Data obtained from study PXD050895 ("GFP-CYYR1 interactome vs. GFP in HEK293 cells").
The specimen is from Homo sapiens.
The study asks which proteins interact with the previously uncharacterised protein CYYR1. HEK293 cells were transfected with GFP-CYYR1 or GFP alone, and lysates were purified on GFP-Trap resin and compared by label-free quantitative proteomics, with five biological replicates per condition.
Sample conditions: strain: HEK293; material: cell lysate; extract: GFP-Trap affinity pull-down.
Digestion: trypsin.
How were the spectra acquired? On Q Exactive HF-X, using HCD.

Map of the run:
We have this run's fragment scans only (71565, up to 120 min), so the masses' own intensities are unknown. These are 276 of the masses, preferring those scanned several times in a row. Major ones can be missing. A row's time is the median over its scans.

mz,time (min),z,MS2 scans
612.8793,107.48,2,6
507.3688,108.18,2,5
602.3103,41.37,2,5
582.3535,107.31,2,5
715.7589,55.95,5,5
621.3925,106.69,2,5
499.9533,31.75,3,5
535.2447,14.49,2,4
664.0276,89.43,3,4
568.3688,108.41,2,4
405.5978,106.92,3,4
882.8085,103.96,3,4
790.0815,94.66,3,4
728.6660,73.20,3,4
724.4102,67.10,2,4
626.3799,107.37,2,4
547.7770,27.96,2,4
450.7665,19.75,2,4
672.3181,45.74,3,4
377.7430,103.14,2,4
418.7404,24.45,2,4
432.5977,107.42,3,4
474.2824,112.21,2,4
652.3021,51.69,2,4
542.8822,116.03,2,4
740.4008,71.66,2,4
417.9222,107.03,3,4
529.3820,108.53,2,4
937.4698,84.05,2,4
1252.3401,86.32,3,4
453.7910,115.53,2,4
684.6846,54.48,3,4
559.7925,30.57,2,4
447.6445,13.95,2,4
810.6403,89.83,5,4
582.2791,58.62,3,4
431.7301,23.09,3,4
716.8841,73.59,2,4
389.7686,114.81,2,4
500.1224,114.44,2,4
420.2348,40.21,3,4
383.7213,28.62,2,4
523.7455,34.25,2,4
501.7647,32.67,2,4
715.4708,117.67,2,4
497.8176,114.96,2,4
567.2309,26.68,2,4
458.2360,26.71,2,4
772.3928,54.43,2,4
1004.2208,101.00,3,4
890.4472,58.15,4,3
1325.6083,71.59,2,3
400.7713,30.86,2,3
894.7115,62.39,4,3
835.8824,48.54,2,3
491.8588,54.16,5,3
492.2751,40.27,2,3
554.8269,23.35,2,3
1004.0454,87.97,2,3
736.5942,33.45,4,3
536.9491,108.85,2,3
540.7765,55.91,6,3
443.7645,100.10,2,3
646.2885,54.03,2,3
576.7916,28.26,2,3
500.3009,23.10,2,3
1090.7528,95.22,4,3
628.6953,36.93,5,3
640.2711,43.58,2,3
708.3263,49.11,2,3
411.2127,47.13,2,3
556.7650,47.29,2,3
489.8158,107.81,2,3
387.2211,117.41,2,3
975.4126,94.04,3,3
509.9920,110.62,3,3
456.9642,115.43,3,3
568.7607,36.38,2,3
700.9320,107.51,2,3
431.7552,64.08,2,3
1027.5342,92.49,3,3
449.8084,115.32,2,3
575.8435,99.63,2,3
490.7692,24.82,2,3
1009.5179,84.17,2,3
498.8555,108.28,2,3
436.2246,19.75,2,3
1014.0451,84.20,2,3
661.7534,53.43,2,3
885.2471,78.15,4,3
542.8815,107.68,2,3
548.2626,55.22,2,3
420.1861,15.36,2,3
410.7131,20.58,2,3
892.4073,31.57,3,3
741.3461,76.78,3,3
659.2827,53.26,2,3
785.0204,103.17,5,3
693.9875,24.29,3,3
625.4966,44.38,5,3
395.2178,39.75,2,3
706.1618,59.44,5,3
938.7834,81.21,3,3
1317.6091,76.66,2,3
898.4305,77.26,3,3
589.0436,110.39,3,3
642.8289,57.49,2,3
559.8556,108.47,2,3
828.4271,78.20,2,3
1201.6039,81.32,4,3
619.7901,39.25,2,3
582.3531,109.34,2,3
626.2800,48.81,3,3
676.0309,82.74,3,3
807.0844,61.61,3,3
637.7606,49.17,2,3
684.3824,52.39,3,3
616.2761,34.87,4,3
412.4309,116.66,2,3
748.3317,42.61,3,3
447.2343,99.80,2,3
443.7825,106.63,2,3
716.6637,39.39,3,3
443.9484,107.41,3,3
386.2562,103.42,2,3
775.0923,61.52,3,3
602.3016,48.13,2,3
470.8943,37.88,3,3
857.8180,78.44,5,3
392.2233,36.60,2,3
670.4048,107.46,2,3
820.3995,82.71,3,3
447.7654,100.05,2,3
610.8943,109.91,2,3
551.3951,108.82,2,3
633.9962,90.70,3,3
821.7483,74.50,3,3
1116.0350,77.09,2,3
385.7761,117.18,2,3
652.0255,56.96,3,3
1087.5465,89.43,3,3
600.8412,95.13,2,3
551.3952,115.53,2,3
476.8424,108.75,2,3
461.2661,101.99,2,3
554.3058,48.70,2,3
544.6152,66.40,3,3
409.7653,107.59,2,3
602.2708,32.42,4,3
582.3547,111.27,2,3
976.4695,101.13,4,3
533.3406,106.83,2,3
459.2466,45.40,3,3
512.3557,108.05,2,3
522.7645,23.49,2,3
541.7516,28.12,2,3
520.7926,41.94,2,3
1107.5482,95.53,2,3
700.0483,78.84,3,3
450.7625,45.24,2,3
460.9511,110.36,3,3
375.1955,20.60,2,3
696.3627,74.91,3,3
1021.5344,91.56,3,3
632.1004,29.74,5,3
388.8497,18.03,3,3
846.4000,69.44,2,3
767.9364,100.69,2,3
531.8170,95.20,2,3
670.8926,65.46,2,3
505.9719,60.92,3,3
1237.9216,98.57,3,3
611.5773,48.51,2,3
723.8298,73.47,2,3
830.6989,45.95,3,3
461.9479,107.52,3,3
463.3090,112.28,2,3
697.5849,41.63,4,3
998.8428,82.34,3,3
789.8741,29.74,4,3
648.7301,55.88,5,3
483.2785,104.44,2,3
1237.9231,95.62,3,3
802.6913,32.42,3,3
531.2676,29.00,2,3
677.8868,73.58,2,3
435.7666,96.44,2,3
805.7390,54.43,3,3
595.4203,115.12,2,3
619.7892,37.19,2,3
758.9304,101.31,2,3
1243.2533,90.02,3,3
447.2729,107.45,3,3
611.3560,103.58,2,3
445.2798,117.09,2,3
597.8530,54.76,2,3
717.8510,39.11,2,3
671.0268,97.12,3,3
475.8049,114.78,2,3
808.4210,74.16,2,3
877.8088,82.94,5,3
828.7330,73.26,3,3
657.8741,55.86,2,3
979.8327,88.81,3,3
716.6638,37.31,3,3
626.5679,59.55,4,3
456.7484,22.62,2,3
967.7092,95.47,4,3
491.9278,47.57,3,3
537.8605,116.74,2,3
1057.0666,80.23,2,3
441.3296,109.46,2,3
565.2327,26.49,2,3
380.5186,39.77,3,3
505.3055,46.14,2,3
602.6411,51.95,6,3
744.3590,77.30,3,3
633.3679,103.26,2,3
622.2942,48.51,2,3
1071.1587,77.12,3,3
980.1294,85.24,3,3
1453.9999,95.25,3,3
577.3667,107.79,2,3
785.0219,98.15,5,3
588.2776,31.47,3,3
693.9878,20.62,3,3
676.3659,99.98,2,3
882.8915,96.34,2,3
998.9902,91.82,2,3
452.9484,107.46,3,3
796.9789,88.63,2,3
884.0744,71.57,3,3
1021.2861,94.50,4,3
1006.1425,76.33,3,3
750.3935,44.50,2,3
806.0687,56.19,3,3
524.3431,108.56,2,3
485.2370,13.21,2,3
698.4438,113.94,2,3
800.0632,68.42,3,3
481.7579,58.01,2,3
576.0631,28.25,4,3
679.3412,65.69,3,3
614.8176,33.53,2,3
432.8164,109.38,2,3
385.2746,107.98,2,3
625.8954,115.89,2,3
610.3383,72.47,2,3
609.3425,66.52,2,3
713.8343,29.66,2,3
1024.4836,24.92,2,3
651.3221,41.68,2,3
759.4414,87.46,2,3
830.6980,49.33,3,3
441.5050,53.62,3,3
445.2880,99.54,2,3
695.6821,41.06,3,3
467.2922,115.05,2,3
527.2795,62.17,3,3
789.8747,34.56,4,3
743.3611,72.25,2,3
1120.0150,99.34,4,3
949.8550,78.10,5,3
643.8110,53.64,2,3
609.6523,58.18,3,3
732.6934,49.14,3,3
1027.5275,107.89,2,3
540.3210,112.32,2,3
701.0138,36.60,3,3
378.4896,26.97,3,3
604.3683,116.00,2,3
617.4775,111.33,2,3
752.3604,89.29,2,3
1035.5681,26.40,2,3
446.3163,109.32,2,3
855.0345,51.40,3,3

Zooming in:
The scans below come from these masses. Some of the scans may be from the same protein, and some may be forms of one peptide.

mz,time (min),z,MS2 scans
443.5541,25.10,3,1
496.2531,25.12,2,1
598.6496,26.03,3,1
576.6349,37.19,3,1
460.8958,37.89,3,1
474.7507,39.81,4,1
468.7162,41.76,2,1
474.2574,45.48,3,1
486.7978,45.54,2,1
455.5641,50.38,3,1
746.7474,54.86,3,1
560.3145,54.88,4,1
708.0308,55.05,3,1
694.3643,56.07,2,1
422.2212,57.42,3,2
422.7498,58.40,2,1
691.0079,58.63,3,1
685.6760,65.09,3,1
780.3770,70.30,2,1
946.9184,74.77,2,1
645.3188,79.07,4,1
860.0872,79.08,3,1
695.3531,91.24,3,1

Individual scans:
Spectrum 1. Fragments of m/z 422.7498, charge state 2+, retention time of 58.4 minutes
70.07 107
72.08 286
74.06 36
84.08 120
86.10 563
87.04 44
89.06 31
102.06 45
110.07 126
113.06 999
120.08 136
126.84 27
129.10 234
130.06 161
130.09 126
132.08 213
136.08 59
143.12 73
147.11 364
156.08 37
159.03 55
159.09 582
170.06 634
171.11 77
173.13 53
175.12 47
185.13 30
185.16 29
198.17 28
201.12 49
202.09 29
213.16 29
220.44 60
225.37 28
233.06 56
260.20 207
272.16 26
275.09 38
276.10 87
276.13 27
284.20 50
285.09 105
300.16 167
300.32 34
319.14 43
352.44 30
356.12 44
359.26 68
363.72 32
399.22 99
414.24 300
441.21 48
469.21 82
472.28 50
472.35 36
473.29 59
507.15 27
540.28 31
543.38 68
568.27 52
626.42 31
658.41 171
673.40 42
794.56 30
Marked peaks:
m/z 147.11: y1+
m/z 260.20: y2+
m/z 359.26: y3+
m/z 472.35: y4+
m/z 543.38: y5+
m/z 658.41: y6+
m/z 129.10: y1-H2O+
m/z 130.09: y1-NH3+
m/z 414.24: parent-NH3++
m/z 284.20: ALV internal
m/z 300.16: DAL internal
m/z 399.22: DALV internal
m/z 72.08: imm V
m/z 84.08: imm K-NH3
m/z 86.10: imm L/I
m/z 159.09: imm W
Best hit: WDALVIK 99%

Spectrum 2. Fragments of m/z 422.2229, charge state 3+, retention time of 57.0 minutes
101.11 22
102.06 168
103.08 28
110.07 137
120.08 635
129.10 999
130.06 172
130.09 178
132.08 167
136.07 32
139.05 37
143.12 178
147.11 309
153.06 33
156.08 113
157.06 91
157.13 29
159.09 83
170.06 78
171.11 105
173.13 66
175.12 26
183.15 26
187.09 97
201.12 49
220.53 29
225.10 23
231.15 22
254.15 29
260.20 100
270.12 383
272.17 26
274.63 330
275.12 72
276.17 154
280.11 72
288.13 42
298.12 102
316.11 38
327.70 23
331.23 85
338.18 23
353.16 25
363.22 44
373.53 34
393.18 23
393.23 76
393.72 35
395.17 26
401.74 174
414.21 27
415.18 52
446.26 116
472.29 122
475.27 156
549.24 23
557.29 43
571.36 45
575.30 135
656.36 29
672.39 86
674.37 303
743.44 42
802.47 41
Marked peaks:
m/z 147.11: y1+
m/z 260.20: y2+
m/z 331.23: y3+
m/z 446.26: y4+
m/z 575.30: y5+
m/z 674.37: y6+
m/z 401.74: y7++
m/z 475.27: y8++
m/z 129.10: y1-H2O+
m/z 130.09: y1-NH3+
m/z 557.29: y5-H2O+
m/z 656.36: y6-H2O+
m/z 298.12: b2-H2O+
m/z 102.06: a1+
m/z 288.13: a2+
m/z 316.11: EDA internal
m/z 415.18: VEDA internal
m/z 101.11: imm K
m/z 120.08: imm F
m/z 159.09: imm W
Best hit: EWFKVEDAIK 99%

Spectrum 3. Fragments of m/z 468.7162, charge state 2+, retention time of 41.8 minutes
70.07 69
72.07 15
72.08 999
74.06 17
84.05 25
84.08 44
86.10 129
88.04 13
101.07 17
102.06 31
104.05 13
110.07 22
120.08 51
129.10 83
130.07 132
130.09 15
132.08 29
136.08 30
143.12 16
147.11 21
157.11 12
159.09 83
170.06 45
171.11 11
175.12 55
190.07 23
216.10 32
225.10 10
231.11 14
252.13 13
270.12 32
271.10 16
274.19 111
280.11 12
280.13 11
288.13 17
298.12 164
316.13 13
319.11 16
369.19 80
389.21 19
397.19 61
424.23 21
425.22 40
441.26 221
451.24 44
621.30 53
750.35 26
Marked peaks:
m/z 175.12: y1+
m/z 274.19: y2+
m/z 389.21: y3+
m/z 621.30: y5+
m/z 750.35: y6+
m/z 316.13: b2+
m/z 157.11: y1-H2O+
m/z 298.12: b2-H2O+
m/z 288.13: a2+
m/z 72.08: imm V
m/z 74.06: imm T
m/z 84.05: imm E-H2O
m/z 88.04: imm D
m/z 102.06: imm E
m/z 104.05: imm M
m/z 159.09: imm W
Best hit: WETMDVR 99%

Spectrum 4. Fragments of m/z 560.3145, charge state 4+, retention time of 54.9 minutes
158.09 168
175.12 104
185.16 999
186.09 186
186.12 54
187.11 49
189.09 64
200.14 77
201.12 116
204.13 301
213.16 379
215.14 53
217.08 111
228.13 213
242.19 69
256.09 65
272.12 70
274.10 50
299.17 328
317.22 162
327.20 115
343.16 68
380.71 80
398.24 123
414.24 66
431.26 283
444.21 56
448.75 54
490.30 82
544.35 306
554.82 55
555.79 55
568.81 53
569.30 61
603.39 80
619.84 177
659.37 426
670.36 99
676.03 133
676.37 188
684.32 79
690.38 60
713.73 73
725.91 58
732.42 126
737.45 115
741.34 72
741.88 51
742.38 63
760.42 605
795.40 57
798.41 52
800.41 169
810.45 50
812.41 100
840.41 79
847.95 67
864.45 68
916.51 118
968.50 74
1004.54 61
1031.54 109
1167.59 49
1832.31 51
Marked peaks:
m/z 204.13: y2+
m/z 317.22: y3+
m/z 431.26: y4+
m/z 544.35: y5+
m/z 659.37: y6+
m/z 760.42: y7+
m/z 380.71: y7++
m/z 916.51: y9+
m/z 1031.54: y10+
m/z 800.41: y15++
m/z 676.03: y19+++
m/z 713.73: y20+++
m/z 213.16: b2+
m/z 327.20: b3+
m/z 398.24: b4+
m/z 554.82: b10++
m/z 690.38: b13++
m/z 847.95: b16++
m/z 186.12: y2-H2O+
m/z 187.11: y2-NH3+
m/z 414.24: y4-NH3+
m/z 1004.54: y19-H2O++
m/z 185.16: a2+
m/z 158.09: NA-CO internal
m/z 186.09: NA internal
m/z 189.09: TD-CO internal
m/z 200.14: LN-CO internal
m/z 201.12: VT internal
m/z 217.08: TD internal
m/z 228.13: LN internal
m/z 242.19: LK internal
m/z 272.12: VDG internal
m/z 299.17: LNA internal
m/z 343.16: DIN internal
m/z 444.21: TDIN internal
m/z 684.32: PEKDVD internal
m/z 676.37: y19+++ M+1
Best hit: VLNALKPEKDVDGVTDINLGK 99%

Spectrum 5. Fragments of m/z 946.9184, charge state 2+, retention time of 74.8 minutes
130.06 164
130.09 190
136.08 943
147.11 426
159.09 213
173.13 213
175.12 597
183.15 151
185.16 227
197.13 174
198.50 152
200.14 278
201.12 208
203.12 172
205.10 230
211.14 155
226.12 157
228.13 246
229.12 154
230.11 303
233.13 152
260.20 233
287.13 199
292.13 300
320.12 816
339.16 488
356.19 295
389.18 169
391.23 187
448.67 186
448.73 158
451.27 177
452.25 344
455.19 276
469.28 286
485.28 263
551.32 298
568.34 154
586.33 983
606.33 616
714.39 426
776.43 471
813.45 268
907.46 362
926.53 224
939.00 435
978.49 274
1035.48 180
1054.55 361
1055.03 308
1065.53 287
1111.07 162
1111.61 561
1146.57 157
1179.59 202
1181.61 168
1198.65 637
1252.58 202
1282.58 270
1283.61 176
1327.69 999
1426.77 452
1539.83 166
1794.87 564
Marked peaks:
m/z 147.11: y1+
m/z 260.20: y2+
m/z 391.23: y3+
m/z 606.33: y5+
m/z 776.43: y7+
m/z 907.46: y8+
m/z 978.49: y9+
m/z 1065.53: y10+
m/z 1179.59: y11+
m/z 1282.58: y12+
m/z 205.10: b2+
m/z 320.12: b3+
m/z 130.09: y1-NH3+
m/z 292.13: a3+
m/z 389.18: MGIS internal
m/z 136.08: imm Y
Best hit: FGDYQCNSAMGISQMLK 99%

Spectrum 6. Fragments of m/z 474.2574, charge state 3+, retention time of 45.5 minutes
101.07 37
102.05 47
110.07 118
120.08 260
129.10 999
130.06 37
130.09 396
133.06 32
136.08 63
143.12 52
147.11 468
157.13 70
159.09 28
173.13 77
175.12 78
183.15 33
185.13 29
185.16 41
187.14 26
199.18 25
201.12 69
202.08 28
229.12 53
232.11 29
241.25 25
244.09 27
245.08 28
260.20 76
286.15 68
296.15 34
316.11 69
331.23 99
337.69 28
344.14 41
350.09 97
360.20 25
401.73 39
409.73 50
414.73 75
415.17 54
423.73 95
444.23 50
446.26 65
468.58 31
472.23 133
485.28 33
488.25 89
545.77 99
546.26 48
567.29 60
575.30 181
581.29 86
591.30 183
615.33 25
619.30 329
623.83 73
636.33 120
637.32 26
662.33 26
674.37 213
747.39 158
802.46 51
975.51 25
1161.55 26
Relative to scan 2, this peptide measures about 156.10 Da heavier. Shared peaks include scan 2's y1+, y2+, y3+, y4+, y5+, y6+ and y7++.
Marked peaks:
m/z 147.11: y1+
m/z 260.20: y2+
m/z 331.23: y3+
m/z 446.26: y4+
m/z 575.30: y5+
m/z 674.37: y6+
m/z 337.69: y6++
m/z 802.46: y7+
m/z 401.73: y7++
m/z 286.15: b2+
m/z 472.23: b3+
m/z 619.30: b4+
m/z 747.39: b5+
m/z 423.73: b6++
m/z 975.51: b7+
m/z 488.25: b7++
m/z 545.77: b8++
m/z 581.29: b9++
m/z 129.10: y1-H2O+
m/z 130.09: y1-NH3+
m/z 623.83: y10-H2O++
m/z 414.73: b6-H2O++
m/z 444.23: a3+
m/z 591.30: a4+
m/z 468.58: parent-NH3+++
m/z 157.13: AI-CO internal
m/z 185.13: AI internal
m/z 201.12: VE-CO internal
m/z 229.12: VE internal
m/z 245.08: ED internal
m/z 316.11: EDA internal
m/z 344.14: VED internal
m/z 102.05: imm E
m/z 120.08: imm F
m/z 159.09: imm W
Best hit: REWFKVEDAIK 99%

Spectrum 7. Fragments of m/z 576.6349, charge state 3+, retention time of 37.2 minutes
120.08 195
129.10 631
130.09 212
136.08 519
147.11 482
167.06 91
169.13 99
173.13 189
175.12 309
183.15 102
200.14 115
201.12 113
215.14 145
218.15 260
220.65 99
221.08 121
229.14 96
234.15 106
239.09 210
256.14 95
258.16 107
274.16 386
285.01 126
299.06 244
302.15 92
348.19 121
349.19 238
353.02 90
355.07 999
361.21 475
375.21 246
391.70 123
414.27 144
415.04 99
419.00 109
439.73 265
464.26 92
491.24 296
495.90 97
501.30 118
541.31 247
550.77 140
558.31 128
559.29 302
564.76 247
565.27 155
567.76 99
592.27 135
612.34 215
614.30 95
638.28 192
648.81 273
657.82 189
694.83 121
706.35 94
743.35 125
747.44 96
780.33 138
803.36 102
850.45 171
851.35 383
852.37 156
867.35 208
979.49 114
Marked peaks:
m/z 147.11: y1+
m/z 218.15: y2+
m/z 414.27: y4+
m/z 501.30: y5+
m/z 747.44: y7+
m/z 850.45: y8+
m/z 979.49: y9+
m/z 541.31: b5+
m/z 612.34: b6+
m/z 375.21: b7++
m/z 439.73: b8++
m/z 491.24: b9++
m/z 564.76: b10++
m/z 614.30: b11++
m/z 657.82: b12++
m/z 706.35: b13++
m/z 129.10: y1-H2O+
m/z 130.09: y1-NH3+
m/z 200.14: y2-H2O+
m/z 201.12: y2-NH3+
m/z 648.81: b12-H2O++
m/z 120.08: imm F
Best hit: LVRGDAHECFVSPVAK 99%

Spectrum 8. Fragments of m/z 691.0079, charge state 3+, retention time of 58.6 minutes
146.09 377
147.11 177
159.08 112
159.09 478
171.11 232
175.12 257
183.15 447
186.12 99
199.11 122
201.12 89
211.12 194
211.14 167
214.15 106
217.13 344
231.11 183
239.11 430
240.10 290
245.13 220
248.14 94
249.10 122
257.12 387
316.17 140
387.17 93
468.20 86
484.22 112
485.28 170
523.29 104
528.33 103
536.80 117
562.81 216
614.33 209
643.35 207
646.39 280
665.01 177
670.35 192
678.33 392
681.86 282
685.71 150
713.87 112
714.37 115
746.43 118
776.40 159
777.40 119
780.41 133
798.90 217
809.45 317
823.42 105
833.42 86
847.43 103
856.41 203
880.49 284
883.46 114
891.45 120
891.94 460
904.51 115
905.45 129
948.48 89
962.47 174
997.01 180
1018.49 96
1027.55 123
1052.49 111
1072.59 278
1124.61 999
Marked peaks:
m/z 147.11: y1+
m/z 468.20: y4+
m/z 678.33: y6+
m/z 777.40: b6+
m/z 905.45: b7+
m/z 962.47: b8+
m/z 614.33: y6-CH4SO+
m/z 316.17: b5-H2O++
m/z 201.12: a2+
Best hit: IDRYTQQGFGNLPICM[Oxidation]AK 90%

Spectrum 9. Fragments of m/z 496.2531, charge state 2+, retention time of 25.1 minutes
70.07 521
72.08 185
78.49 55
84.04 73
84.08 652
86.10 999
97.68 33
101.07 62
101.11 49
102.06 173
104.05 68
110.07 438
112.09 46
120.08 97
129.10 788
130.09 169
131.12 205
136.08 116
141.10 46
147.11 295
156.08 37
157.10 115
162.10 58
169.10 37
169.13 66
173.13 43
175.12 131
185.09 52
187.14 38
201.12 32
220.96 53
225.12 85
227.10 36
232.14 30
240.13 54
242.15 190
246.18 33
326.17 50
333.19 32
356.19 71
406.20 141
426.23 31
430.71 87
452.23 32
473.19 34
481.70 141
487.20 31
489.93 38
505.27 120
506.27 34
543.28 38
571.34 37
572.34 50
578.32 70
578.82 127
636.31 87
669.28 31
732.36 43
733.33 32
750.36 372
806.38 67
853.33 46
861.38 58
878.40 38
Marked peaks:
m/z 175.12: y1+
m/z 232.14: y2+
m/z 406.20: y4+
m/z 505.27: y5+
m/z 636.31: y6+
m/z 750.36: y7+
m/z 242.15: b2+
m/z 356.19: b3+
m/z 733.33: y7-NH3+
m/z 861.38: y8-NH3+
m/z 430.71: y8-H2O++
m/z 225.12: b2-NH3+
m/z 72.08: imm V
m/z 84.04: imm Q-NH3
m/z 86.10: imm L/I
m/z 101.07: imm Q
m/z 104.05: imm M
m/z 112.09: imm R-NH3
Best hit: IQNMVSSGR 99%

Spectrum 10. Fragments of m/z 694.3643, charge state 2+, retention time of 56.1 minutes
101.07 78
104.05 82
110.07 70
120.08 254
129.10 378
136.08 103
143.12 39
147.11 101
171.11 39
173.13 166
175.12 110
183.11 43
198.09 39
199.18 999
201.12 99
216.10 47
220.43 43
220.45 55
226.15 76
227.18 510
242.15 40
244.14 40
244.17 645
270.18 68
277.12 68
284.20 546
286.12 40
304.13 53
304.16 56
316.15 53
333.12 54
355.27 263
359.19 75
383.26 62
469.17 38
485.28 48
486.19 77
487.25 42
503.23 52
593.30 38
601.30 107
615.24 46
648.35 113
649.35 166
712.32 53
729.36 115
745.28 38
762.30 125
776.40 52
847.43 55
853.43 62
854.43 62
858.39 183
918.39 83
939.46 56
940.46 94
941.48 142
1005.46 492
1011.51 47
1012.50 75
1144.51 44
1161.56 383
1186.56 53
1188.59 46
Marked peaks:
m/z 147.11: y1+
m/z 244.17: y2+
m/z 359.19: y3+
m/z 487.25: y4+
m/z 601.30: y5+
m/z 729.36: y6+
m/z 858.39: y7+
m/z 1005.46: y8+
m/z 503.23: y8++
m/z 1161.56: y10+
m/z 227.18: b2+
m/z 284.20: b3+
m/z 383.26: b4+
m/z 129.10: y1-H2O+
m/z 226.15: y2-H2O+
m/z 712.32: y6-NH3+
m/z 199.18: a2+
m/z 355.27: a4+
m/z 143.12: LG-CO internal
m/z 171.11: LG internal
m/z 270.18: LGV internal
m/z 277.12: FE internal
m/z 304.16: GVF internal
m/z 486.19: QNQD internal
m/z 101.07: imm Q
m/z 120.08: imm F
Best hit: LLGVFEQNQDPK 99%

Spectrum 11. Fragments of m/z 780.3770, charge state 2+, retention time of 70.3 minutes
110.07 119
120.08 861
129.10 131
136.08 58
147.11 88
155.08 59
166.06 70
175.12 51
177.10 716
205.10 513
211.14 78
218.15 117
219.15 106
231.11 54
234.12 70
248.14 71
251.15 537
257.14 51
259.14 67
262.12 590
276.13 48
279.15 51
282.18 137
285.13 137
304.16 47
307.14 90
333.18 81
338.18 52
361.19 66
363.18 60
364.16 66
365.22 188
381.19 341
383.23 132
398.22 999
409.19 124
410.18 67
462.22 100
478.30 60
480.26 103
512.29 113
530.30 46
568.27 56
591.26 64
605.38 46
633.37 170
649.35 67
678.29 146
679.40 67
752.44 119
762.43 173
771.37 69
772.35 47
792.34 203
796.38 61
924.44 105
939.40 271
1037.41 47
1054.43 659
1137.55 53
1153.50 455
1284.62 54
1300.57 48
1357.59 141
Marked peaks:
m/z 175.12: y1+
m/z 338.18: y2+
m/z 568.27: y4+
m/z 796.38: y6+
m/z 924.44: y7+
m/z 1137.55: y9+
m/z 1284.62: y10+
m/z 276.13: b2+
m/z 248.14: a2+
m/z 771.37: parent-H2O++
m/z 120.08: imm F
m/z 136.08: imm Y
Best hit: QFFNVQLDTEYR 90%
Likely interfering peptide: GFGFVDFNSEEDAK, charge 2, m/z 781.34; its peaks: y1+ 147.11, b2+ 205.10, y2+ 218.15, b3+ 262.12, y3+ 333.18, b4+ 409.19, y4+ 462.22, y5+ 591.26, y6+ 678.29, y7+ 792.34, y8+ 939.40, y9+ 1054.43, y10+ 1153.50, y11+ 1300.57, y12+ 1357.59

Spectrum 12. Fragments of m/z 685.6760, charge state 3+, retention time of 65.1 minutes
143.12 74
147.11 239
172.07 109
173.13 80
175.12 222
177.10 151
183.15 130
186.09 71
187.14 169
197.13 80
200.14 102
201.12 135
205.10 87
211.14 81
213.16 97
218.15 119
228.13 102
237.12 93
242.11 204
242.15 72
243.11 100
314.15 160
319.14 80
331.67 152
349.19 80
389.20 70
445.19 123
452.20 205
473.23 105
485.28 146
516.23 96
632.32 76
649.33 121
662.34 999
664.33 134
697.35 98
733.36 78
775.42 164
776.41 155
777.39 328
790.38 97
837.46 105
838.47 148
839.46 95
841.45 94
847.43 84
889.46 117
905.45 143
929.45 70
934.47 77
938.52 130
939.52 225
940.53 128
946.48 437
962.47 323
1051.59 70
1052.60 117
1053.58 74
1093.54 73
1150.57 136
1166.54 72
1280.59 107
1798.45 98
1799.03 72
Compared with scan 8, the neutral mass is about 16.00 Da lighter. The peaks in common include scan 8's b6+, b7+, b8+ and y1+. Shifted by that mass: that scan's y4+ to 452.20, y6+ to 662.34.
Marked peaks:
m/z 147.11: y1+
m/z 218.15: y2+
m/z 349.19: y3+
m/z 452.20: y4+
m/z 662.34: y6+
m/z 331.67: y6++
m/z 775.42: y7+
m/z 889.46: y8+
m/z 946.48: y9+
m/z 1093.54: y10+
m/z 1150.57: y11+
m/z 649.33: b5+
m/z 777.39: b6+
m/z 389.20: b6++
m/z 905.45: b7+
m/z 962.47: b8+
m/z 1166.54: b10+
m/z 1280.59: b11+
m/z 697.35: b12++
m/z 200.14: y2-H2O+
m/z 929.45: y9-NH3+
m/z 632.32: b5-NH3+
m/z 473.23: b8-NH3++
m/z 201.12: a2+
m/z 934.47: a8+
m/z 172.07: GN internal
m/z 177.10: GF-CO internal
m/z 183.15: LP-CO internal
m/z 186.09: QG internal
m/z 205.10: GF internal
m/z 211.14: LP internal
m/z 228.13: NL internal
m/z 314.15: PIC internal
m/z 319.14: FGN internal
m/z 445.19: PICM internal
m/z 516.23: PICMA internal
Best hit: IDRYTQQGFGNLPICMAK 99%

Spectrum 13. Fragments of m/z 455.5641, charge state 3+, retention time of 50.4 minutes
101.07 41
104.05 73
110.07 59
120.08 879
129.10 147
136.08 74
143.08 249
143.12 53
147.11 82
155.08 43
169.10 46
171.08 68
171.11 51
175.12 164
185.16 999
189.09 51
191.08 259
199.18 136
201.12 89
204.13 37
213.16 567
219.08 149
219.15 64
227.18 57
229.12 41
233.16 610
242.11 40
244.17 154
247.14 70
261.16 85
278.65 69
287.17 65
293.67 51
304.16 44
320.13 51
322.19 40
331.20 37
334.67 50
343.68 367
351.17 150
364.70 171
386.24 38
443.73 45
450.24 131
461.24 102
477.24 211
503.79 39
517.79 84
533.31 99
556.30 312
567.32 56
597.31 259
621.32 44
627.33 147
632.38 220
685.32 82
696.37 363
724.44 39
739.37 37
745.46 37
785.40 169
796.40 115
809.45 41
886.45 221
Marked peaks:
m/z 175.12: y1+
m/z 322.19: y2+
m/z 556.30: y4+
m/z 278.65: y4++
m/z 627.33: y5+
m/z 785.40: y7+
m/z 886.45: y8+
m/z 443.73: y8++
m/z 261.16: b2+
m/z 233.16: a2+
m/z 320.13: SMT internal
m/z 104.05: imm M
m/z 110.07: imm H
m/z 120.08: imm F
Best hit: FISMTSAAPHFR 99%
Likely interfering peptide: VLVFVM[Oxidation]GK, charge 2, m/z 454.77; its peaks: y1+ 147.11, y2+ 204.13, b2+ 213.16, y3+ 351.17, y4+ 450.24, y5+ 597.31, y6+ 696.37, y7+ 809.45

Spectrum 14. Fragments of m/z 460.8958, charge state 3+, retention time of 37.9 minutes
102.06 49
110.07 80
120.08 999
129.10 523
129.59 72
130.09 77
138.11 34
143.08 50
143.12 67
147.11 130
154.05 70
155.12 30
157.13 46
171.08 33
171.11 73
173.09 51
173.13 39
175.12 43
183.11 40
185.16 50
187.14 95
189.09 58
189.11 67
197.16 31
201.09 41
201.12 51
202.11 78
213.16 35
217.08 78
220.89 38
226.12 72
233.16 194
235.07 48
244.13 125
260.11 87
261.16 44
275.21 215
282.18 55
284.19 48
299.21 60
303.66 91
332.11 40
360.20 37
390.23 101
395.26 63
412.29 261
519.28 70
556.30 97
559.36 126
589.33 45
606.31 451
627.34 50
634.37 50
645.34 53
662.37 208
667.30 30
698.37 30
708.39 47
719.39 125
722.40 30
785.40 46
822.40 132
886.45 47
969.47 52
Compared with scan 13, the neutral mass is about 16.00 Da heavier. Shared peaks include that scan's b2+, y1+, y4+, y5+, y7+ and y8+.
Marked peaks:
m/z 175.12: y1+
m/z 556.30: y4+
m/z 627.34: y5+
m/z 698.37: y6+
m/z 785.40: y7+
m/z 886.45: y8+
m/z 261.16: b2+
m/z 233.16: a2+
m/z 110.07: imm H
m/z 120.08: imm F
Best hit: FISM[Oxidation]TSAAPHFR 99%

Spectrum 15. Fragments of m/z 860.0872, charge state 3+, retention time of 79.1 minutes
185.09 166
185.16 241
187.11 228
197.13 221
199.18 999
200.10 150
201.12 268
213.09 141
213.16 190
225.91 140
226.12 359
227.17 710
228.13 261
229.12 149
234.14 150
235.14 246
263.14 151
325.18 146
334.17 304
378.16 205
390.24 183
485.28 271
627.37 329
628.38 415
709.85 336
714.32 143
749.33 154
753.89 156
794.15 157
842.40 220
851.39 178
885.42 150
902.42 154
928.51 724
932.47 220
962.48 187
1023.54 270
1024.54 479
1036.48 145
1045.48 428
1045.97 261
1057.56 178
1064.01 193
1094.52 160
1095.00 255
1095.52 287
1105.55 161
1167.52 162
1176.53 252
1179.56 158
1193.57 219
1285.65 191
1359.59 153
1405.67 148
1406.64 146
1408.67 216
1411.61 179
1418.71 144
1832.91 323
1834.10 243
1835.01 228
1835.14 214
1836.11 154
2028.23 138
Marked peaks:
m/z 234.14: y2+
m/z 902.42: y8+
m/z 1359.59: y13+
m/z 1045.48: y19++
m/z 1095.00: y20++
m/z 1176.53: y21++
m/z 227.17: b2+
m/z 390.24: b3+
m/z 1036.48: y19-H2O++
m/z 1167.52: y21-H2O++
m/z 199.18: a2+
m/z 378.16: YVD internal
Best hit: ILYVDLDLHHGDGVEDAFSFTSK 90%

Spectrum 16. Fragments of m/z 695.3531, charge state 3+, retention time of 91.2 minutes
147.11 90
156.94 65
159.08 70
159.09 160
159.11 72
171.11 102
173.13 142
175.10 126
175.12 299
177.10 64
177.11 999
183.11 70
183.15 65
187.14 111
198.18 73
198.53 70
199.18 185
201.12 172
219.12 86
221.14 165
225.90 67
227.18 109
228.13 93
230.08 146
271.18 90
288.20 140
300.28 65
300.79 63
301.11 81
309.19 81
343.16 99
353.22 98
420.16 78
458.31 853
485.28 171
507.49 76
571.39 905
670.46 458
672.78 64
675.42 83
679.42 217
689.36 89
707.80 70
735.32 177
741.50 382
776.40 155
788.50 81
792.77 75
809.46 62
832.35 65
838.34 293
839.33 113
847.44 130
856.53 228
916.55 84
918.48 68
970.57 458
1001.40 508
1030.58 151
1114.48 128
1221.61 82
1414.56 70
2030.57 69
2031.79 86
Marked peaks:
m/z 175.12: y1+
m/z 288.20: y2+
m/z 458.31: y4+
m/z 571.39: y5+
m/z 670.46: y6+
m/z 741.50: y7+
m/z 856.53: y8+
m/z 970.57: y9+
m/z 735.32: b7+
m/z 838.34: b8+
m/z 1001.40: b9+
m/z 1114.48: b10+
m/z 707.80: b13++
m/z 271.18: y2-NH3+
m/z 847.44: y16-H2O++
m/z 159.08: AS internal
m/z 171.11: AV internal
m/z 199.18: IL-CO internal
m/z 227.18: IL internal
m/z 228.13: LN internal
m/z 230.08: ND internal
m/z 301.11: NDA internal
m/z 343.16: LND internal
Best hit: KDEASGFCYLNDAVLGILR 99%

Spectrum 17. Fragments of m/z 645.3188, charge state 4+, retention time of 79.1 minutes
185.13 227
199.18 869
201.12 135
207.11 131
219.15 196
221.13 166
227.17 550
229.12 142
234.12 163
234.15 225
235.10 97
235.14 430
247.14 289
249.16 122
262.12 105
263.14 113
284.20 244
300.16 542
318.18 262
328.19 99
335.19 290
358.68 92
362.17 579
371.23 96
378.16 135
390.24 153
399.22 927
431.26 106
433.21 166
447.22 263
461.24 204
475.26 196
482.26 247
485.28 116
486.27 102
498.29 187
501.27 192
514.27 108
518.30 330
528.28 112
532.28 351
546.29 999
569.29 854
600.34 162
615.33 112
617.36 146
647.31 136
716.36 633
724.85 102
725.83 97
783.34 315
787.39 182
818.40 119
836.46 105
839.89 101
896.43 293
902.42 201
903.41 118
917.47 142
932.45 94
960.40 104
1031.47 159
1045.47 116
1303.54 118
The same neutral mass as scan 15, in a different charge state and at about the same time. The peaks in common include scan 15's b2+, b3+, y2+, y8+ and y19++.
Marked peaks:
m/z 234.15: y2+
m/z 335.19: y3+
m/z 482.26: y4+
m/z 569.29: y5+
m/z 716.36: y6+
m/z 358.68: y6++
m/z 787.39: y7+
m/z 902.42: y8+
m/z 1031.47: y9+
m/z 1045.47: y19++
m/z 227.17: b2+
m/z 390.24: b3+
m/z 724.85: b13++
m/z 896.43: b16++
m/z 199.18: a2+
m/z 328.19: VDL internal
m/z 378.16: YVD internal
Best hit: ILYVDLDLHHGDGVEDAFSFTSK 99%

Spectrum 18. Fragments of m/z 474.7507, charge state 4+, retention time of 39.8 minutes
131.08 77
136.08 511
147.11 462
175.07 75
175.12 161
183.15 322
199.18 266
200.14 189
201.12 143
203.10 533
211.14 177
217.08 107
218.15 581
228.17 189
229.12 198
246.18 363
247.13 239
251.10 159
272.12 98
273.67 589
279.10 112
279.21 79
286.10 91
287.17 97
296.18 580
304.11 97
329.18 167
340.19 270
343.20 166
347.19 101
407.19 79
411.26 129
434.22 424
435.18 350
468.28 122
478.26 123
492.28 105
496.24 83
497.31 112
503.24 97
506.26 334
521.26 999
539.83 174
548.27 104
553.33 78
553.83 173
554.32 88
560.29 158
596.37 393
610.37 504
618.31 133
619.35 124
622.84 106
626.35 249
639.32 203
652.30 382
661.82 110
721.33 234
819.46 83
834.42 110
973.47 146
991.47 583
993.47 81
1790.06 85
Marked peaks:
m/z 147.11: y1+
m/z 218.15: y2+
m/z 347.19: y3+
m/z 434.22: y4+
m/z 521.26: y5+
m/z 652.30: y6+
m/z 991.47: y9+
m/z 496.24: y9++
m/z 560.29: y10++
m/z 639.32: y12++
m/z 228.17: b2+
m/z 343.20: b3+
m/z 506.26: b4+
m/z 619.35: b5+
m/z 622.84: b11++
m/z 200.14: y2-H2O+
m/z 201.12: y2-NH3+
m/z 329.18: y3-H2O+
m/z 503.24: y5-H2O+
m/z 973.47: y9-H2O+
m/z 211.14: b2-NH3+
m/z 478.26: a4+
m/z 175.07: SS internal
m/z 217.08: SE internal
m/z 251.10: DY-CO internal
m/z 279.10: DY internal
m/z 286.10: SSE-H2O internal
m/z 287.17: SAK internal
m/z 304.11: SSE internal
m/z 340.19: PLE internal
m/z 407.19: KDY internal
m/z 468.28: KPLE internal
m/z 136.08: imm Y
Best hit: VKDYISAKPLEMSSEAK 99%

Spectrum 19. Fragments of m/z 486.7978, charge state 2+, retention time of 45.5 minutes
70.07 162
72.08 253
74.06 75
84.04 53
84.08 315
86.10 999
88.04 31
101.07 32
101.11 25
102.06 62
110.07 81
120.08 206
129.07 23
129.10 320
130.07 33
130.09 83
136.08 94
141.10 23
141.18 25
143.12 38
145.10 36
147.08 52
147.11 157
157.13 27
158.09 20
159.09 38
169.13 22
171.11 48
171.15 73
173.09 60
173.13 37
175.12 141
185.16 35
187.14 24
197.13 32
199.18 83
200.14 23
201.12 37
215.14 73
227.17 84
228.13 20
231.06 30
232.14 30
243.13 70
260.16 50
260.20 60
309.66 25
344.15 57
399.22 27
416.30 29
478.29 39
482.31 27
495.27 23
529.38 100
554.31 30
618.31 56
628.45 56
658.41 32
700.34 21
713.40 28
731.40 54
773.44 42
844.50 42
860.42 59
Compared with scan 1, this peptide measures about 128.10 Da heavier. Recurring here: that scan's y1+, y2+ and y6+.
Marked peaks:
m/z 147.11: y1+
m/z 260.20: y2+
m/z 658.41: y6+
m/z 844.50: y7+
m/z 713.40: b6+
m/z 129.10: y1-H2O+
m/z 130.09: y1-NH3+
m/z 101.11: a1+
m/z 478.29: parent-NH3++
m/z 399.22: DALV internal
m/z 72.08: imm V
m/z 84.08: imm K-NH3
m/z 86.10: imm L/I
m/z 88.04: imm D
m/z 159.09: imm W
Best hit: KWDALVIK 98%

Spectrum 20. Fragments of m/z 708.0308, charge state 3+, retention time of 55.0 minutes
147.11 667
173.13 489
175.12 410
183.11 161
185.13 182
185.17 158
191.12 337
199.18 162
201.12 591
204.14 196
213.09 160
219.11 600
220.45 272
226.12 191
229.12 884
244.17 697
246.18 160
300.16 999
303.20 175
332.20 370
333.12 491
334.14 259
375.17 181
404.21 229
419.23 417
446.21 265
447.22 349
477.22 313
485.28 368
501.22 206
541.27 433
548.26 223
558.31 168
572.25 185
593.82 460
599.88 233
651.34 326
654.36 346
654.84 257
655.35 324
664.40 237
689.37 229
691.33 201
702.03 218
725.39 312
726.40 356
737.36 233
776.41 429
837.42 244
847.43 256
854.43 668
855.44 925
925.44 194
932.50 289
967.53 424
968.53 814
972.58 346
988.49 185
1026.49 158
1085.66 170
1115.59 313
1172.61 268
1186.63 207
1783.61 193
Marked peaks:
m/z 147.11: y1+
m/z 204.14: y2+
m/z 303.20: y3+
m/z 664.40: y6+
m/z 988.49: b18++
m/z 702.03: parent-H2O+++
Best hit: TIHTFQGSEEQTVVYVVGK 60%; none of these 40%
Likely interfering peptide: LDAFIEALHQEK, charge 2, m/z 707.37; its peaks: b2+ 229.12, b3+ 300.16, y3+ 404.21, b4+ 447.22, y4+ 541.27, y5+ 654.36, y6+ 725.39, y8+ 967.53

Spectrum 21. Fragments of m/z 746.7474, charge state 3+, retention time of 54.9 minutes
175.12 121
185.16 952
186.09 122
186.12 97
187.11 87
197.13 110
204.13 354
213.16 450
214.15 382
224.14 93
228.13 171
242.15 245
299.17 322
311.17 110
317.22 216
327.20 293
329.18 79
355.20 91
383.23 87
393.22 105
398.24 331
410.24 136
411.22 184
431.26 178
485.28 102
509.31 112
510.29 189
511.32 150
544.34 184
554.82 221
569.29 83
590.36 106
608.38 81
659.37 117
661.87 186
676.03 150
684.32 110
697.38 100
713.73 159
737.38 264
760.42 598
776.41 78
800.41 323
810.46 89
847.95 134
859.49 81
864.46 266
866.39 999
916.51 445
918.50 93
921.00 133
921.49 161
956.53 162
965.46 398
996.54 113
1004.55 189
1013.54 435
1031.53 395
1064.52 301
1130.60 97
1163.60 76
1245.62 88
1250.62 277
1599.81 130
The same neutral mass as scan 4, at another charge and at about the same time. Recurring here: scan 4's y5+, y6+, y7+, y9+, y10+, y15++, y19+++ and y20+++.
Marked peaks:
m/z 204.13: y2+
m/z 317.22: y3+
m/z 431.26: y4+
m/z 544.34: y5+
m/z 659.37: y6+
m/z 760.42: y7+
m/z 859.49: y8+
m/z 916.51: y9+
m/z 1031.53: y10+
m/z 1130.60: y11+
m/z 1245.62: y12+
m/z 1599.81: y15+
m/z 800.41: y15++
m/z 864.46: y16++
m/z 921.00: y17++
m/z 956.53: y18++
m/z 1013.54: y19++
m/z 676.03: y19+++
m/z 713.73: y20+++
m/z 213.16: b2+
m/z 327.20: b3+
m/z 398.24: b4+
m/z 511.32: b5+
m/z 554.82: b10++
m/z 661.87: b12++
m/z 847.95: b16++
m/z 186.12: y2-H2O+
m/z 187.11: y2-NH3+
m/z 185.16: a2+
m/z 186.09: NA internal
m/z 228.13: LN internal
m/z 299.17: LNA internal
m/z 355.20: KPE internal
m/z 569.29: PEKDV internal
Best hit: VLNALKPEKDVDGVTDINLGK 99%

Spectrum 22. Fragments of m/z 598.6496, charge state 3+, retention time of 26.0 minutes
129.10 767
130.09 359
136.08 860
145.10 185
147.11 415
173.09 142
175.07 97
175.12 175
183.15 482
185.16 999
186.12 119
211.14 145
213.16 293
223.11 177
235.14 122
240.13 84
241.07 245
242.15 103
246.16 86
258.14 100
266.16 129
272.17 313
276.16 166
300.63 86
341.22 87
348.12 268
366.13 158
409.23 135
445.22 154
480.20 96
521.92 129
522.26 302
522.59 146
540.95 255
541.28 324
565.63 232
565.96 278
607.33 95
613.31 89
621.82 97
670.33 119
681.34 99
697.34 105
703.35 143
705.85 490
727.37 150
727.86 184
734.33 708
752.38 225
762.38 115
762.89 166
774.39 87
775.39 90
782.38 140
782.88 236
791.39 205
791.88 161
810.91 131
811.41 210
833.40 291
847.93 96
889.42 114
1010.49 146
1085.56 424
Marked peaks:
m/z 147.11: y1+
m/z 276.16: y2+
m/z 681.34: y5+
m/z 752.38: y6+
m/z 445.22: y7++
m/z 1085.56: y9+
m/z 607.33: y10++
m/z 727.37: y12++
m/z 791.39: y13++
m/z 847.93: y14++
m/z 565.63: y14+++
m/z 213.16: b2+
m/z 341.22: b3+
m/z 621.82: b11++
m/z 703.35: b12++
m/z 129.10: y1-H2O+
m/z 130.09: y1-NH3+
m/z 258.14: y2-H2O+
m/z 782.38: y13-H2O++
m/z 782.88: y13-NH3++
m/z 613.31: b11-NH3++
m/z 185.16: a2+
m/z 136.08: imm Y
m/z 565.96: y14+++ M+1
m/z 727.86: y12++ M+1
Best hit: VLQCHKPVHAEYLEK 99%

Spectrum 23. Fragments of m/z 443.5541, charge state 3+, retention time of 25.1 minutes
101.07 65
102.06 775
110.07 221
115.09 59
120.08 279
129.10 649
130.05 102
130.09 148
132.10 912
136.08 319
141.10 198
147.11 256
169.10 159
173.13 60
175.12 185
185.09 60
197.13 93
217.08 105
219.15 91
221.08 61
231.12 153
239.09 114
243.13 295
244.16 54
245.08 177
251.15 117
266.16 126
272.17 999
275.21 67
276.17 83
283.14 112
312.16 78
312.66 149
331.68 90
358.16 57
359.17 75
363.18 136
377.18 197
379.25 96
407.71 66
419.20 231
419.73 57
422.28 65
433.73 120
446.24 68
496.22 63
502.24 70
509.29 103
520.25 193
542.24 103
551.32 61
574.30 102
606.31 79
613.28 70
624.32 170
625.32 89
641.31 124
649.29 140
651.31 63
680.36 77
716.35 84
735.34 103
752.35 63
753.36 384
Marked peaks:
m/z 147.11: y1+
m/z 275.21: y2+
m/z 422.28: y3+
m/z 551.32: y4+
m/z 680.36: y5+
m/z 419.20: b3+
m/z 520.25: b4+
m/z 649.29: b5+
m/z 129.10: y1-H2O+
m/z 130.09: y1-NH3+
m/z 331.68: y5-H2O++
m/z 502.24: b4-H2O+
m/z 102.06: imm E
m/z 120.08: imm F
Best hit: RFDTEEEFKK 99%

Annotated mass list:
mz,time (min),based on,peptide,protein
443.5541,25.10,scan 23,RFDTEEEFKK,RARS1
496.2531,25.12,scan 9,IQNMVSSGR,MTHFD1L
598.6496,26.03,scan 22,VLQCHKPVHAEYLEK,NUDT10 (or a close relative)
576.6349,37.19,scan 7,LVRGDAHECFVSPVAK,MTHFD1L
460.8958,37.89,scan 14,FISM[Oxidation]TSAAPHFR,EEF1AKMT4
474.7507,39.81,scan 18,VKDYISAKPLEMSSEAK,STARD7
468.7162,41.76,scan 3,WETMDVR,EEF1AKMT4 (or a close relative)
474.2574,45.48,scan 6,REWFKVEDAIK,NUDT10 (or a close relative)
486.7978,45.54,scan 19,KWDALVIK,STARD7
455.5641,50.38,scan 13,FISMTSAAPHFR,EEF1AKMT4
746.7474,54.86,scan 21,VLNALKPEKDVDGVTDINLGK,MTHFD1L
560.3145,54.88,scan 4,VLNALKPEKDVDGVTDINLGK,MTHFD1L
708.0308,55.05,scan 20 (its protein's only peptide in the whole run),TIHTFQGSEEQTVVYVVGK (uncertain),"HELB, if the peptide is right (rests on one peptide)"
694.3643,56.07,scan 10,LLGVFEQNQDPK,NUDT10
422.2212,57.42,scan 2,EWFKVEDAIK,NUDT10 (or a close relative)
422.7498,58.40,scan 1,WDALVIK,STARD7
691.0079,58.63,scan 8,IDRYTQQGFGNLPICM[Oxidation]AK,MTHFD1L
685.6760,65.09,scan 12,IDRYTQQGFGNLPICMAK,MTHFD1L
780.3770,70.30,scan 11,QFFNVQLDTEYR,STARD7
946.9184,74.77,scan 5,FGDYQCNSAMGISQMLK,RARS1
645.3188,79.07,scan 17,ILYVDLDLHHGDGVEDAFSFTSK,HDAC8
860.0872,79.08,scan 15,ILYVDLDLHHGDGVEDAFSFTSK,HDAC8
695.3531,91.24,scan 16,KDEASGFCYLNDAVLGILR,HDAC8

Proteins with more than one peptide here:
- Scans 1, 11, 18 and 19: 4 peptides of StAR-related lipid transfer protein 7, mitochondrial (STARD7, Q9NQZ5). These scans cover residues 178-189, 191-198 and 332-348 of its 370 residues.
- Scans 2, 6, 10 and 22: 4 peptides of Diphosphoinositol polyphosphate phosphohydrolase 3-alpha (NUDT10, Q8NFP7). These scans cover residues 79-90 and 117-142 of its 164 residues. 3 of the peptides could also come from a close relative.
- Scans 3, 13 and 14: 2 peptides of EEF1A lysine methyltransferase 4 (EEF1AKMT4, P0DPD7). These scans cover residues 109-115 and 171-182 of its 255 residues. 1 of the peptides could also come from a close relative.
- Scans 4, 7, 8, 9, 12 and 21: 4 peptides of Monofunctional C1-tetrahydrofolate synthase, mitochondrial (MTHFD1L, Q6UB35). These scans cover residues 169-205, 327-335 and 892-909 of its 978 residues.
- Scans 5 and 23: 2 peptides of Arginine--tRNA ligase, cytoplasmic (RARS1, P54136). These scans cover residues 110-126 and 279-288 of its 660 residues.
- Scans 15, 16 and 17: 2 peptides of Histone deacetylase 8 (HDAC8, Q9BY41). These scans cover residues 146-164 and 172-194 of its 377 residues.